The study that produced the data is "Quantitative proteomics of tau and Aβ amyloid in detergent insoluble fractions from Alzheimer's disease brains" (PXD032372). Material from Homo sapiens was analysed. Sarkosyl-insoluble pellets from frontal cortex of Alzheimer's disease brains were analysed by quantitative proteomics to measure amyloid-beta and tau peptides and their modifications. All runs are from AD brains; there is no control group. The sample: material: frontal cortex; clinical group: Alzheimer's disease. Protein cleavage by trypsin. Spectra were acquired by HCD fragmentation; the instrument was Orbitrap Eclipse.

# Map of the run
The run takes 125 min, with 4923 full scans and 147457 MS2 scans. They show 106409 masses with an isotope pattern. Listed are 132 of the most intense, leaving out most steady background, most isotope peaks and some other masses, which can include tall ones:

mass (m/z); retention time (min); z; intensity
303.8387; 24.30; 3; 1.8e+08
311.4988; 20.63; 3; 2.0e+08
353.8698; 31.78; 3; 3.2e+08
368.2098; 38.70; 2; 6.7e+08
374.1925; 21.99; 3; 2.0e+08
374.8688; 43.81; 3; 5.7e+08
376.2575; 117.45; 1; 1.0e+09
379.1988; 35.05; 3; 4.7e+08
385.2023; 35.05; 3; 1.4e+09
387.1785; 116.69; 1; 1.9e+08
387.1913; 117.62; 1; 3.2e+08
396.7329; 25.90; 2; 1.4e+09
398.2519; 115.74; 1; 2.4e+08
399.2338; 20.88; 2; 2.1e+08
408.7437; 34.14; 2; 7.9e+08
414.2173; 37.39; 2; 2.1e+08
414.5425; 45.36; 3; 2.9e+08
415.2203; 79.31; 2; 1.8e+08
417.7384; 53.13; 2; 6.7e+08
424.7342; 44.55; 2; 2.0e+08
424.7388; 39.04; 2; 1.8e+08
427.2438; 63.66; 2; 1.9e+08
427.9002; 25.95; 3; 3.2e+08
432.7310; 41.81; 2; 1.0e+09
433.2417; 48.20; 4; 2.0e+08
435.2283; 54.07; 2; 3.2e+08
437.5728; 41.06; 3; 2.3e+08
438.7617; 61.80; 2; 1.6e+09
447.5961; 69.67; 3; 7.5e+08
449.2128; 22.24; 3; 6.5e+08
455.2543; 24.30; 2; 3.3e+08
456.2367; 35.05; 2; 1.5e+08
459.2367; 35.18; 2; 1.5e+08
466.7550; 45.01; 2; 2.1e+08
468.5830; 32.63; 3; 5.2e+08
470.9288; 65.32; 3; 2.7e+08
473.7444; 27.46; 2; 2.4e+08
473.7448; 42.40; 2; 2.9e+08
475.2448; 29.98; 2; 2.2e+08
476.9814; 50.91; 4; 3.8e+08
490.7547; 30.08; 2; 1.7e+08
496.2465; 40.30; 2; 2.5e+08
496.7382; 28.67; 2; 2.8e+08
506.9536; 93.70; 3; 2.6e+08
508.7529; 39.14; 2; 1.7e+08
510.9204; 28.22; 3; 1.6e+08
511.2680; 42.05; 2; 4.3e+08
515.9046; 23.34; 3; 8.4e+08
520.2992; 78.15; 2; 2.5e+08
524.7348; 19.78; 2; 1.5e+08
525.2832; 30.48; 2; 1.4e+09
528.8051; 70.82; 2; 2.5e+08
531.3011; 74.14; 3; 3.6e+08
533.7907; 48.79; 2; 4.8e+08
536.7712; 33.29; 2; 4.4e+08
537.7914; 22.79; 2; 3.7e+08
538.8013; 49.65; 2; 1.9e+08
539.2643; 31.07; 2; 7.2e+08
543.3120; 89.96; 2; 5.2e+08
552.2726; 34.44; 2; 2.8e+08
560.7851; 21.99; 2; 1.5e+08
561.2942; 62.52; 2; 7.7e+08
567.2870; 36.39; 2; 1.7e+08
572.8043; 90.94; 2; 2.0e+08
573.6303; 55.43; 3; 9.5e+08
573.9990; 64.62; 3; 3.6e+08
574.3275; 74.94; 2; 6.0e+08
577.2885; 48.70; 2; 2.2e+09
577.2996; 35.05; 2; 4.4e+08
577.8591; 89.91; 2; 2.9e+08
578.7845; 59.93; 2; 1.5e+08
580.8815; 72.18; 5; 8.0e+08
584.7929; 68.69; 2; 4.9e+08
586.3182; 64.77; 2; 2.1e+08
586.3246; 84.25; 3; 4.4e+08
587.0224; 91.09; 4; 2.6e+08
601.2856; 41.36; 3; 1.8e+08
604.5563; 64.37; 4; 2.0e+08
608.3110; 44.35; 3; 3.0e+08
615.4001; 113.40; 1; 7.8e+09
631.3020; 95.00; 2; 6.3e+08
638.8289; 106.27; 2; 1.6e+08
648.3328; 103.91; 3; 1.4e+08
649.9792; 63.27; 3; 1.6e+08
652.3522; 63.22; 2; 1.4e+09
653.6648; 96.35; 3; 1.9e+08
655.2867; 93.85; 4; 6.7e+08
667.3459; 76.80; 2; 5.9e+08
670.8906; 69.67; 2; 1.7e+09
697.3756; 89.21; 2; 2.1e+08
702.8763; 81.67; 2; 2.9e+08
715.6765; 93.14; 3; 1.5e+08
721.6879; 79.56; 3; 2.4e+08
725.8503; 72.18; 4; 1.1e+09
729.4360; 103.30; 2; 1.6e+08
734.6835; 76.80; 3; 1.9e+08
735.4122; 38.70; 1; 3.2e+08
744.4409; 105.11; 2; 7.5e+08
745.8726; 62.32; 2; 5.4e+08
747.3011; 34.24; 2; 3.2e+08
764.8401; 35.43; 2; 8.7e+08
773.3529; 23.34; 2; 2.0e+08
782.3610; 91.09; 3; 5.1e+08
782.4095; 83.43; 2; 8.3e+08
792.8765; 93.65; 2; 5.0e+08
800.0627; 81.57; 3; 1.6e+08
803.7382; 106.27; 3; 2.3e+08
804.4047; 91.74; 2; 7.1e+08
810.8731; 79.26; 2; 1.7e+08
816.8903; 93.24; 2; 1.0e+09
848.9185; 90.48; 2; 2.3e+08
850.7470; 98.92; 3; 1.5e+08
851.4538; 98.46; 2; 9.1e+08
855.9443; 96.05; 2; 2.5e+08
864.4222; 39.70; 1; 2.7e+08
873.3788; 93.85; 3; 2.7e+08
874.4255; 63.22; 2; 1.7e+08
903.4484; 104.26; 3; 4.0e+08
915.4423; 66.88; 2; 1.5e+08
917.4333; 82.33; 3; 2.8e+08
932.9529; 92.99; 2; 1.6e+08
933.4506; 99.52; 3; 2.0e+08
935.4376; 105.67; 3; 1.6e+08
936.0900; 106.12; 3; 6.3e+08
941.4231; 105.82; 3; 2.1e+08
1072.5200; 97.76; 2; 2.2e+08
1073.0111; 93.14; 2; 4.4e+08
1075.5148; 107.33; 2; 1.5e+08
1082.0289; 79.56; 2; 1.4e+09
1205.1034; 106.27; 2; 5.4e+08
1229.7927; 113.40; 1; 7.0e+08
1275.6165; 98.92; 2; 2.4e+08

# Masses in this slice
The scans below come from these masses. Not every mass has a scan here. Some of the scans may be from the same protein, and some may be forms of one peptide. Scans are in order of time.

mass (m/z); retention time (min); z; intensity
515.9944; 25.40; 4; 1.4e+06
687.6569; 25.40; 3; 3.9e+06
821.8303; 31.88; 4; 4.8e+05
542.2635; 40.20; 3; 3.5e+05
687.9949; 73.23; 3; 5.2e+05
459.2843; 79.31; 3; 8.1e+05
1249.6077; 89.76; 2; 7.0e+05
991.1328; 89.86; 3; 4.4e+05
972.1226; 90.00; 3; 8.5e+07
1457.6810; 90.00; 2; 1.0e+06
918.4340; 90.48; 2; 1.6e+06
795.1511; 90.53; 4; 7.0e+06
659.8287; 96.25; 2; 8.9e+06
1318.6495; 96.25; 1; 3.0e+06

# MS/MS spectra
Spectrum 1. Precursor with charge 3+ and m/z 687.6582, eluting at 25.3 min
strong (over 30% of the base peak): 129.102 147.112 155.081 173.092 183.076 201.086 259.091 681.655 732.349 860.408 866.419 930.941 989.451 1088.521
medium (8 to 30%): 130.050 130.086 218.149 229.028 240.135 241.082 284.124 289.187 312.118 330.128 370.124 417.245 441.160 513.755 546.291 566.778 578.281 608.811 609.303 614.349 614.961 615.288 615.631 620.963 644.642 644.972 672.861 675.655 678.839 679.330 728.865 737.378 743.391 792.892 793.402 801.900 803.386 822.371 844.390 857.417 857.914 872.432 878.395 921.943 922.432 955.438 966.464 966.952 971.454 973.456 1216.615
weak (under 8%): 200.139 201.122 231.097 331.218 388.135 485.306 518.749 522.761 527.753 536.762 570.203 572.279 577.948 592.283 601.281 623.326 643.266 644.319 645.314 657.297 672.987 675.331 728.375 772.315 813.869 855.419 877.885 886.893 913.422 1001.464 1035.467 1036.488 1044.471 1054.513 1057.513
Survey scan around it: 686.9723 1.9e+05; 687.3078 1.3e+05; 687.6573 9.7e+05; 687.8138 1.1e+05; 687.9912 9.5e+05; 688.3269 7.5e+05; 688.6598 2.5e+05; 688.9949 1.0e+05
Assigned peaks:
* 147.11 = y_1 +K
* 218.15 = y_2 +A
* 289.19 = y_3 +A
* 417.25 = y_4 +Q
* 546.29 = y_5 +E
* 675.33 = y_6 +E
* 732.35 = y_7 +G
* 803.39 = y_8 +A
* 860.41 = y_9 +G
* 989.45 = y_10 +E
* 1088.52 = y_11 +V
* 1216.62 = y_12 +K
* 608.81 = y_12(2+)
* 672.86 = y_13(2+) +K
* 737.38 = y_14(2+) +E
* 801.90 = y_15(2+) +E
* 866.42 = y_16(2+) +E
* 577.95 = y_16(3+)
* 930.94 = y_17(2+) +E
* 620.96 = y_17(3+)
* 966.46 = y_18(2+) +A
* 644.64 = y_18(3+)
* 201.09 = b_2 +EA
* 330.13 = b_3 +E
* 536.76 = b_9(2+)
* 601.28 = b_10(2+) +E
* 886.89 = b_16(2+)
* 129.10 = y_1-18
* 130.09 = y_1-17
* 200.14 = y_2-18
* 201.12 = y_2-17
* 728.38 = y_14-18(2+)
* 728.87 = y_14-17(2+)
* 792.89 = y_15-18(2+)
* 857.42 = y_16-18(2+)
* 857.91 = y_16-17(2+)
* 921.94 = y_17-18(2+)
* 183.08 = b_2-18
* 312.12 = b_3-18
* 441.16 = b_4-18
* 570.20 = b_5-18
* 955.44 = b_8-18
* 1054.51 = b_9-18
* 527.75 = b_9-18(2+)
* 592.28 = b_10-18(2+)
* 877.89 = b_16-18(2+)
* 173.09 = a_2
* 681.66 = parent-18(3+)
* 231.10 = int(EE-28)
* 241.08 = int(EE-18)
* 259.09 = int(EE)
* 370.12 = int(EEE-18)
* 388.14 = int(EEE)
* 485.31 = int(EKKV)
* 578.28 = y_16(3+) M+1
* 644.97 = y_18(3+) M+1
Candidates:
1) EAEEEEKKVEGAGEEQAAK (high, 99%)
Source protein: Neurofilament light polypeptide (NEFL, P07196)

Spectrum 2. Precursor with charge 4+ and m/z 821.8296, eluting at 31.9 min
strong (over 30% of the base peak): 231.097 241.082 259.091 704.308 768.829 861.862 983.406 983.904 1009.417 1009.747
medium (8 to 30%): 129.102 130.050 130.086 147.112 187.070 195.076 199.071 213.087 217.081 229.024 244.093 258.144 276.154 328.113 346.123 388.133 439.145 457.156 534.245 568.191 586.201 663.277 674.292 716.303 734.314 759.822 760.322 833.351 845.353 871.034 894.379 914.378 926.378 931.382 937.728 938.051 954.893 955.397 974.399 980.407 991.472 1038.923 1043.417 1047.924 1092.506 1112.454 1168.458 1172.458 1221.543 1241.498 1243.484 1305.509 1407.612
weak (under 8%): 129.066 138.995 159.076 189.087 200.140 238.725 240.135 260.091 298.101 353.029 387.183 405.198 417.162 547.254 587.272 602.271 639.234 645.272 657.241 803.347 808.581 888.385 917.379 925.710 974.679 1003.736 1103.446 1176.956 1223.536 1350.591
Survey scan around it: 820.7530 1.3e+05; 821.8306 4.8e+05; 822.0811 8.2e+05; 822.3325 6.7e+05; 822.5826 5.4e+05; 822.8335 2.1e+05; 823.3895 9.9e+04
Assigned peaks:
* 147.11 = y_1 +K
* 276.15 = y_2 +E
* 405.20 = y_3 +E
* 534.25 = y_4 +E
* 663.28 = y_5 +E
* 734.31 = y_6 +A
* 991.47 = y_8 +KE
* 1092.51 = y_9 +T
* 1221.54 = y_10 +E
* 1350.59 = y_11 +E
* 1407.61 = y_12 +G
* 704.31 = y_12(2+)
* 768.83 = y_13(2+) +E
* 833.35 = y_14(2+) +E
* 861.86 = y_15(2+) +G
* 926.38 = y_16(2+) +E
* 954.89 = y_17(2+) +G
* 983.41 = y_18(2+) +G
* 1047.92 = y_19(2+) +E
* 1112.45 = y_20(2+) +E
* 1176.96 = y_21(2+) +E
* 1241.50 = y_22(2+) +E
* 894.38 = y_24(3+) +AK
* 980.41 = y_26(3+) +EE
* 1009.42 = y_27(3+) +S
* 259.09 = b_2 +EE
* 346.12 = b_3 +S
* 803.35 = b_7
* 1003.74 = b_27(3+)
* 129.10 = y_1-18
* 130.09 = y_1-17
* 258.14 = y_2-18
* 387.18 = y_3-18
* 645.27 = y_5-18
* 716.30 = y_6-18
* 845.35 = y_7-18
* 602.27 = y_10-18(2+)
* 759.82 = y_13-18(2+)
* 760.32 = y_13-17(2+)
* 917.38 = y_16-18(2+)
* 974.40 = y_18-18(2+)
* 1038.92 = y_19-18(2+)
* 1103.45 = y_20-18(2+)
* 1168.46 = y_21-17(2+)
* 241.08 = b_2-18
* 328.11 = b_3-18
* 457.16 = b_4-18
* 586.20 = b_5-18
* 657.24 = b_6-18
* 914.38 = b_8-18
* 1043.42 = b_9-18
* 1172.46 = b_10-18
* 231.10 = a_2
* 159.08 = int(EG-28)
* 187.07 = int(EG)
* 189.09 = int(ES-28)
* 199.07 = int(ES-18)
* 200.14 = int(AK)
* 217.08 = int(ES)
* 244.09 = int(EGG)
* 388.13 = int(EEE)
* 417.16 = int(SEEA)
* 955.40 = y_17(2+) M+1
* 983.90 = y_18(2+) M+1
* 1009.75 = y_27(3+) M+1
Candidates:
1) EESEEAKEEEEGGEGEEGEETKEAEEEEK (high, 99%)
Source protein: Neurofilament light polypeptide (NEFL, P07196)

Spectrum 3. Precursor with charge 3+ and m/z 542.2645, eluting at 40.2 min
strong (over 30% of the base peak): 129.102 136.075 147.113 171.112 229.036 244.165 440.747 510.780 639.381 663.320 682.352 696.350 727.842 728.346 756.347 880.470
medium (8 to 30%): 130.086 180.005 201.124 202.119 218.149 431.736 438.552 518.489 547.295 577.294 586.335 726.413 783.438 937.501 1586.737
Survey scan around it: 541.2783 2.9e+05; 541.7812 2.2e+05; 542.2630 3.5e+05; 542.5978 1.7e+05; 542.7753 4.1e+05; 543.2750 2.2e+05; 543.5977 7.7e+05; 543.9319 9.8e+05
Assigned peaks:
* 147.11 = y_1 +K
* 218.15 = y_2 +A
* 577.29 = y_10(2+)
* 663.32 = y_12(2+) +GD
* 727.84 = y_13(2+) +E
* 756.35 = y_14(2+) +G
* 171.11 = b_2 +LG
* 129.10 = y_1-18
* 130.09 = y_1-17
* 201.12 = y_2-17
Candidates:
1) LGEGDSSVTREEFAK (high, 99%)
Source protein: Sorting nexin-32 (SNX32, Q86XE0)

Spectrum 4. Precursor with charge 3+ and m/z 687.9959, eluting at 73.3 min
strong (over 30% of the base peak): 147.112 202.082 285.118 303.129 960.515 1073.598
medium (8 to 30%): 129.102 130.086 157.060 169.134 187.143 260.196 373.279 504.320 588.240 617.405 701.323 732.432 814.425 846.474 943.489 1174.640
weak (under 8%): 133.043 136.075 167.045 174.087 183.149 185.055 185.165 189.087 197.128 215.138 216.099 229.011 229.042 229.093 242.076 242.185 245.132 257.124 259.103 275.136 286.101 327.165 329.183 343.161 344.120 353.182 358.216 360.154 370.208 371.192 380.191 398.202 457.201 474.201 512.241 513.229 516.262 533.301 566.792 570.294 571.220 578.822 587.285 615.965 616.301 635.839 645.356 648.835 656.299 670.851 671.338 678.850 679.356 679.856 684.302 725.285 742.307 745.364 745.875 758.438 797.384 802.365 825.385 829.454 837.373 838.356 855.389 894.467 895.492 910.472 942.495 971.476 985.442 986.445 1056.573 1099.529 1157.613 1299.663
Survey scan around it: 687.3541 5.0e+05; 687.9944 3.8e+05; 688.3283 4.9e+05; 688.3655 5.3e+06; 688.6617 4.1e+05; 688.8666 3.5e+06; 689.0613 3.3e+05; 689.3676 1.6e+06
Assigned peaks:
* 147.11 = y_1 +K
* 645.36 = y_6
* 758.44 = y_7 +L
* 895.49 = y_8 +H
* 745.36 = y_13(2+)
* 825.39 = y_14(2+) +C(+57.02)
* 615.97 = y_16(3+) +PV
* 129.10 = y_1-18
* 130.09 = y_1-17
* 189.09 = a_2
* 133.04 = C(cam) immonium
* 136.08 = Y immonium
* 616.30 = y_16(3+) M+1
Candidates:
1) ESPVC(+57.02)TSGWYHLAEAQVK (low, 55%)
2) something unlisted (low, 45%)
Source protein: Superkiller complex protein 3 (SKIC3, Q6PGP7), if the peptide is right

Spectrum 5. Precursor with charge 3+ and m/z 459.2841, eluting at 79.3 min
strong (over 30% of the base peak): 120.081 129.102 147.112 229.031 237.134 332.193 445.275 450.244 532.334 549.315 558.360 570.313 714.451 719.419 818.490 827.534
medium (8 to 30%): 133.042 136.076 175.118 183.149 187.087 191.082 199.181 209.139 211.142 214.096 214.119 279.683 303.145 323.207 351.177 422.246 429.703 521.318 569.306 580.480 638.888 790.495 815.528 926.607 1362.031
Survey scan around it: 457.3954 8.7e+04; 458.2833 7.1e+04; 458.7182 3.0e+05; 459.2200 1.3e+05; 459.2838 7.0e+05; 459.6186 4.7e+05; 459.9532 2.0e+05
Assigned peaks:
* 147.11 = y_1 +K
* 332.19 = y_3 +GQ
* 445.28 = y_4 +L
* 558.36 = y_5 +L
* 279.68 = y_5(2+)
* 714.45 = y_7 +GV
* 827.53 = y_8 +L
* 926.61 = y_9 +V
* 532.33 = y_10(2+) +H
* 638.89 = y_12(2+) +NV
* 214.12 = b_2 +VN
* 450.24 = b_4 +VH
* 549.32 = b_5 +V
* 719.42 = b_7 +LG
* 818.49 = b_8 +V
* 129.10 = y_1-18
* 521.32 = a_5
* 790.50 = a_8
* 209.14 = int(VH-28)
* 237.13 = int(VH)
* 351.18 = int(NVH)
Candidates:
1) VNVHVLGVLLGQK (high, 99%)
Source protein: Superkiller complex protein 3 (SKIC3, Q6PGP7)

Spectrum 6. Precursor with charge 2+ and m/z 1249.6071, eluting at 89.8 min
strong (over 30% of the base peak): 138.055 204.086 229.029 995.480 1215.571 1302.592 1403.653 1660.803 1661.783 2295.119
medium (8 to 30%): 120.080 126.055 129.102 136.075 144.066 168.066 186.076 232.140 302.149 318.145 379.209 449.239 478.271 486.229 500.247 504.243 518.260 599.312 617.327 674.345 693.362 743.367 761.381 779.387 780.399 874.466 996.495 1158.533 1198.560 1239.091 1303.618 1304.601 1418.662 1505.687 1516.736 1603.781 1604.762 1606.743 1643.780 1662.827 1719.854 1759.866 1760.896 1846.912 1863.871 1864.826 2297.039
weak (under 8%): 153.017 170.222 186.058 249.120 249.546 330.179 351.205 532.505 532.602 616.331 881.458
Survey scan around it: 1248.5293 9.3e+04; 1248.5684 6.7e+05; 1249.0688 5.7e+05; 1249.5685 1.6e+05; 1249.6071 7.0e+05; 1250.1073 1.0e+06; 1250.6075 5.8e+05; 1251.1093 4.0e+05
Assigned peaks:
* 232.14 = y_2 +GR
* 379.21 = y_3 +F
* 478.27 = y_4 +V
* 693.36 = y_6 +SQ
* 780.40 = y_7 +S
* 995.48 = y_9 +SQ
* 1158.53 = y_10 +Y
* 1215.57 = y_11 +G
* 1302.59 = y_12 +S
* 1403.65 = y_13 +T
* 1516.74 = y_14 +I
* 1603.78 = y_15 +S
* 1660.80 = y_16 +G
* 1759.87 = y_17 +V
* 1846.91 = y_18 +S
* 449.24 = b_4
* 779.39 = b_8
* 1198.56 = y_11-17
* 1643.78 = y_16-17
* 330.18 = b_3-18
* 518.26 = b_5-18
* 617.33 = b_6-18
* 674.35 = b_7-18
* 761.38 = b_8-18
* 874.47 = b_9-18
* 138.06 = ox HexNAc fragment
* 144.07 = ox HexNAc fragment
* 168.07 = ox HexNAc-2H2O
* 186.08 = ox HexNAc-H2O
* 204.09 = ox HexNAc
* 2295.12 = Y0
* 120.08 = F immonium
* 136.08 = Y immonium
Candidates:
1) LSFTSVGSITSGYSQSSQVFGR with O-linked sugar of composition HexNAc1 (+203.079 Da); the site is not settled (fairly high, 90%)
Source protein: Neurofilament light polypeptide (NEFL, P07196)

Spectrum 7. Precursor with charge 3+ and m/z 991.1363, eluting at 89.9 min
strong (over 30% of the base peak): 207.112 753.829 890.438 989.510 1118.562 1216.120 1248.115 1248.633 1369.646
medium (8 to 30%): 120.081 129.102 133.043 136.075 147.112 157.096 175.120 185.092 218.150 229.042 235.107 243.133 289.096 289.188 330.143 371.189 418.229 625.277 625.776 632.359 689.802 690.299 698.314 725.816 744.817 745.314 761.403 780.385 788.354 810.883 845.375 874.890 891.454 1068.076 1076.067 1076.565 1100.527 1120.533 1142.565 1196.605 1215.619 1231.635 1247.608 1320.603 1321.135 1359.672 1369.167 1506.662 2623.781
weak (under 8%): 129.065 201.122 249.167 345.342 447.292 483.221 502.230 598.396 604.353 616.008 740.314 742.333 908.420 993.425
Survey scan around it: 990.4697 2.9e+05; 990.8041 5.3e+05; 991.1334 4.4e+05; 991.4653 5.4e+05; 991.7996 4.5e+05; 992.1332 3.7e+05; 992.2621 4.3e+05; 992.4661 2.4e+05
Assigned peaks:
* 147.11 = y_1 +K
* 218.15 = y_2 +A
* 289.19 = y_3 +A
* 418.23 = y_4 +E
* 632.36 = y_6 +TI
* 761.40 = y_7 +E
* 890.44 = y_8 +E
* 989.51 = y_9 +V
* 1118.56 = y_10 +E
* 1231.64 = y_11 +I
* 1320.60 = y_22(2+)
* 1369.17 = y_23(2+) +P
* 235.11 = b_2 +SF
* 745.31 = b_6
* 742.33 = b_12(2+)
* 129.10 = y_1-18
* 201.12 = y_2-17
* 1100.53 = y_10-18
* 207.11 = a_2
* 371.19 = int(EQI)
* 120.08 = F immonium
* 136.08 = Y immonium
Candidates:
1) SFPSYYTSH(+57.02)VQEEQIEVEETIEAAK (very low, 25%)
2) SFPSYYTSHVQE(+57.02)EQIEVEETIEAAK (very low, 10%)
3) something unlisted (medium, 65%)
Source protein: Neurofilament light polypeptide (NEFL, P07196), if the peptide is right

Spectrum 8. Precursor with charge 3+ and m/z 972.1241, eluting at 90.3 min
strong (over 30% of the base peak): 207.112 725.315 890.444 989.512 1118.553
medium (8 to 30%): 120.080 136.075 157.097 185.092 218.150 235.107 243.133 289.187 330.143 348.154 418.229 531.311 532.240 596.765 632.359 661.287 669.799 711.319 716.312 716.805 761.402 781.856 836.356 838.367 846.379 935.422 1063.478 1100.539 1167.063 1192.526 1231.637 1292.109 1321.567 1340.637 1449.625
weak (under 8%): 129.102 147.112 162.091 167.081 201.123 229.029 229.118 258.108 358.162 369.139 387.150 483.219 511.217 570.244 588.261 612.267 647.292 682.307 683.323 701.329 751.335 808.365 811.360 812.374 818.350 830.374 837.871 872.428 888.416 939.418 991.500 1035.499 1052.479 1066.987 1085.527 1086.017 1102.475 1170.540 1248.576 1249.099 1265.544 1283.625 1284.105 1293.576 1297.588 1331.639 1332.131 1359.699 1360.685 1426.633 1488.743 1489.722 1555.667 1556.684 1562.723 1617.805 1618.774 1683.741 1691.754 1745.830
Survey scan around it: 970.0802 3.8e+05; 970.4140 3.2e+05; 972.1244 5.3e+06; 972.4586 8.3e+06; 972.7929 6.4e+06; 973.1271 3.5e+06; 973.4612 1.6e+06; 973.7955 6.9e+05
Assigned peaks:
* 147.11 = y_1 +K
* 218.15 = y_2 +A
* 289.19 = y_3 +A
* 418.23 = y_4 +E
* 531.31 = y_5 +I
* 632.36 = y_6 +T
* 761.40 = y_7 +E
* 890.44 = y_8 +E
* 989.51 = y_9 +V
* 1118.55 = y_10 +E
* 1231.64 = y_11 +I
* 1359.70 = y_12 +Q
* 1488.74 = y_13 +E
* 1745.83 = y_15 +QE
* 991.50 = y_17(2+) +HV
* 1085.53 = y_19(2+) +TS
* 1167.06 = y_20(2+) +Y
* 1248.58 = y_21(2+) +Y
* 1292.11 = y_22(2+) +S
* 1340.64 = y_23(2+) +P
* 235.11 = b_2 +SF
* 1297.59 = b_11
* 1426.63 = b_12 +E
* 1555.67 = b_13 +E
* 1683.74 = b_14 +Q
* 1192.53 = b_20(2+)
* 129.10 = y_1-18
* 201.12 = y_2-17
* 872.43 = y_8-18
* 1100.54 = y_10-18
* 1331.64 = y_23-18(2+)
* 1332.13 = y_23-17(2+)
* 207.11 = a_2
* 157.10 = int(PS-28)
* 167.08 = int(PS-18)
* 185.09 = int(PS)
* 229.12 = int(EV)
* 243.13 = int(IE)
* 258.11 = int(QE)
* 330.14 = int(PSY-18)
* 348.15 = int(PSY)
* 358.16 = int(EVE)
* 369.14 = int(QEE-18)
* 387.15 = int(QEE)
* 511.22 = int(PSYY)
* 612.27 = int(PSYYT)
* 120.08 = F immonium
* 136.08 = Y immonium
* 1556.68 = b_13 M+1
Candidates:
1) SFPSYYTSHVQEEQIEVEETIEAAK (high, 99%)
Source protein: Neurofilament light polypeptide (NEFL, P07196)

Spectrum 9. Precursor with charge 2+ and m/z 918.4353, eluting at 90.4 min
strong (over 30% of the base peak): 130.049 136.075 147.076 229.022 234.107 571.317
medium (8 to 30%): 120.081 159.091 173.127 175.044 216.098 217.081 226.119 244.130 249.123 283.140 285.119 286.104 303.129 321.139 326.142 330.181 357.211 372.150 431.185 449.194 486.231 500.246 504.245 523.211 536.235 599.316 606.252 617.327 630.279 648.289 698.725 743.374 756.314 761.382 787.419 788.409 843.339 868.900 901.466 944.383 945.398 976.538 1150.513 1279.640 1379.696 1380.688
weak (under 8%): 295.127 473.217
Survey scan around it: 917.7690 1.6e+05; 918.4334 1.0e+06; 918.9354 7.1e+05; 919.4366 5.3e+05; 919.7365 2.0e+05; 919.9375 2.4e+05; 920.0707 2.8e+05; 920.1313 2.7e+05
Assigned peaks:
* 147.08 = y_1 +Q
* 234.11 = y_2 +S
* 321.14 = y_3 +S
* 449.19 = y_4 +Q
* 536.24 = y_5 +S
* 756.31 = y_7 +GY
* 843.34 = y_8 +S
* 944.38 = y_9 +T
* 130.05 = y_1-17
* 216.10 = y_2-18
* 217.08 = y_2-17
* 303.13 = y_3-18
* 431.19 = y_4-18
* 330.18 = b_3-18
* 617.33 = b_6-18
* 761.38 = b_8-18
* 173.13 = a_2
* 226.12 = int(SVG-18)
* 244.13 = int(SVG)
* 249.12 = int(FT)
* 357.21 = int(VGSI)
* 120.08 = F immonium
* 136.08 = Y immonium
Candidates:
1) LSFTSVGSITSGYSQSSQ (fairly high, 90%)
Source protein: Neurofilament light polypeptide (NEFL, P07196)

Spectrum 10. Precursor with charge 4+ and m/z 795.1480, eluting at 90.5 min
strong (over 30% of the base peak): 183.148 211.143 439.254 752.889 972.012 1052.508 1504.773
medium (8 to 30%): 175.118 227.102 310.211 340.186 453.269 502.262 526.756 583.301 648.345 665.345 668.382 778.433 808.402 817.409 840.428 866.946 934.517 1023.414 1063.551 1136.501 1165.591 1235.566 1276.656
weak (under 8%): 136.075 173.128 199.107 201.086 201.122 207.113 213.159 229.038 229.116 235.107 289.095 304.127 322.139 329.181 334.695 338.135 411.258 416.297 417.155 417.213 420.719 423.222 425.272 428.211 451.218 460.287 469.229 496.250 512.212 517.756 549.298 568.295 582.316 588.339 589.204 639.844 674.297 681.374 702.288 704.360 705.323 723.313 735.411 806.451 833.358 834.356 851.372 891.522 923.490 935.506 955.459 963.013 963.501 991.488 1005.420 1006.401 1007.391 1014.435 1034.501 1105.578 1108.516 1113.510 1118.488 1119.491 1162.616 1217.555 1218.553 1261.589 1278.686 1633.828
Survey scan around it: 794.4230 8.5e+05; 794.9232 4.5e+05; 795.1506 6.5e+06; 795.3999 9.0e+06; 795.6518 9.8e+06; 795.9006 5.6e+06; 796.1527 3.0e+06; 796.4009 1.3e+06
Assigned peaks: no ion series assigned
Candidates: unassigned

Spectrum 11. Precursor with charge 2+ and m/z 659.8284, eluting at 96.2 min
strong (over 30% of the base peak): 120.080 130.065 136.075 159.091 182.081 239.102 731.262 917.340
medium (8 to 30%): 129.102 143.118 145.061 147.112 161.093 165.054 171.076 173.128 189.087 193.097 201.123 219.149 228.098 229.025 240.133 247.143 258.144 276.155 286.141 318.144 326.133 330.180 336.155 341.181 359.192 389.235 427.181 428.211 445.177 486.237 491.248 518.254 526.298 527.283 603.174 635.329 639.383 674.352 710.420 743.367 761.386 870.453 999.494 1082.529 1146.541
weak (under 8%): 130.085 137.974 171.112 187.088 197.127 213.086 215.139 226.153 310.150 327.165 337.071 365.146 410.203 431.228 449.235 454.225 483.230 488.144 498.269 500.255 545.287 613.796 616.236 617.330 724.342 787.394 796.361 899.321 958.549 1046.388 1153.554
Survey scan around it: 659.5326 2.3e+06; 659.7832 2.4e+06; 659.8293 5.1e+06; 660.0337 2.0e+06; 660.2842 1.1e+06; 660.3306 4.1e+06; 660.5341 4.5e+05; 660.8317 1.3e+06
Assigned peaks:
* 182.08 = y_1 +Y
* 239.10 = y_2 +G
* 326.13 = y_3 +S
* 427.18 = y_4 +T
* 201.12 = b_2 +LS
* 449.24 = b_4 +FT
* 330.18 = b_3-18
* 431.23 = b_4-18
* 518.25 = b_5-18
* 617.33 = b_6-18
* 674.35 = b_7-18
* 761.39 = b_8-18
* 173.13 = a_2
* 240.13 = int(GSI-18)
* 258.14 = int(GSI)
* 318.14 = int(SFT-18)
* 336.16 = int(SFT)
* 359.19 = int(GSIT)
* 120.08 = F immonium
* 136.08 = Y immonium
Candidates:
1) LSFTSVGSITSGY (high, 99%)
Source protein: Neurofilament light polypeptide (NEFL, P07196)

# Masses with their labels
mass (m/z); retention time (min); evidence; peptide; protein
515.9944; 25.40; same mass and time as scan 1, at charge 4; EAEEEEKKVEGAGEEQAAK; NEFL
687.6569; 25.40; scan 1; EAEEEEKKVEGAGEEQAAK; NEFL
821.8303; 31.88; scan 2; EESEEAKEEEEGGEGEEGEETKEAEEEEK; NEFL
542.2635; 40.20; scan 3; LGEGDSSVTREEFAK; SNX32
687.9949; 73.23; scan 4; ESPVC(+57.02)TSGWYHLAEAQVK (uncertain); SKIC3, if the peptide is right
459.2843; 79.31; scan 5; VNVHVLGVLLGQK; SKIC3
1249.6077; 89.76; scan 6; LSFTSVGSITSGYSQSSQVFGR, carrying O-linked sugar of composition HexNAc1 (+203.079 Da) at an undetermined site; NEFL
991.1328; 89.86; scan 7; SFPSYYTSH(+57.02)VQEEQIEVEETIEAAK (only a guess); NEFL, if the peptide is right
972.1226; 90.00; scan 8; SFPSYYTSHVQEEQIEVEETIEAAK; NEFL
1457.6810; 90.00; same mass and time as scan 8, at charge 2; SFPSYYTSHVQEEQIEVEETIEAAK; NEFL
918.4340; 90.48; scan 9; LSFTSVGSITSGYSQSSQ; NEFL
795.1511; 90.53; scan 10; unknown; -
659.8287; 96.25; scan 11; LSFTSVGSITSGY; NEFL
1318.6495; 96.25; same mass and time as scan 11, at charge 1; LSFTSVGSITSGY; NEFL

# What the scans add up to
- Scans 1, 2, 6, 8, 9 and 11: 6 peptides of Neurofilament light polypeptide (NEFL, P07196). These scans cover residues 400-421, 438-462 and 500-540 of its 543 residues. Scan 7 may belong here too.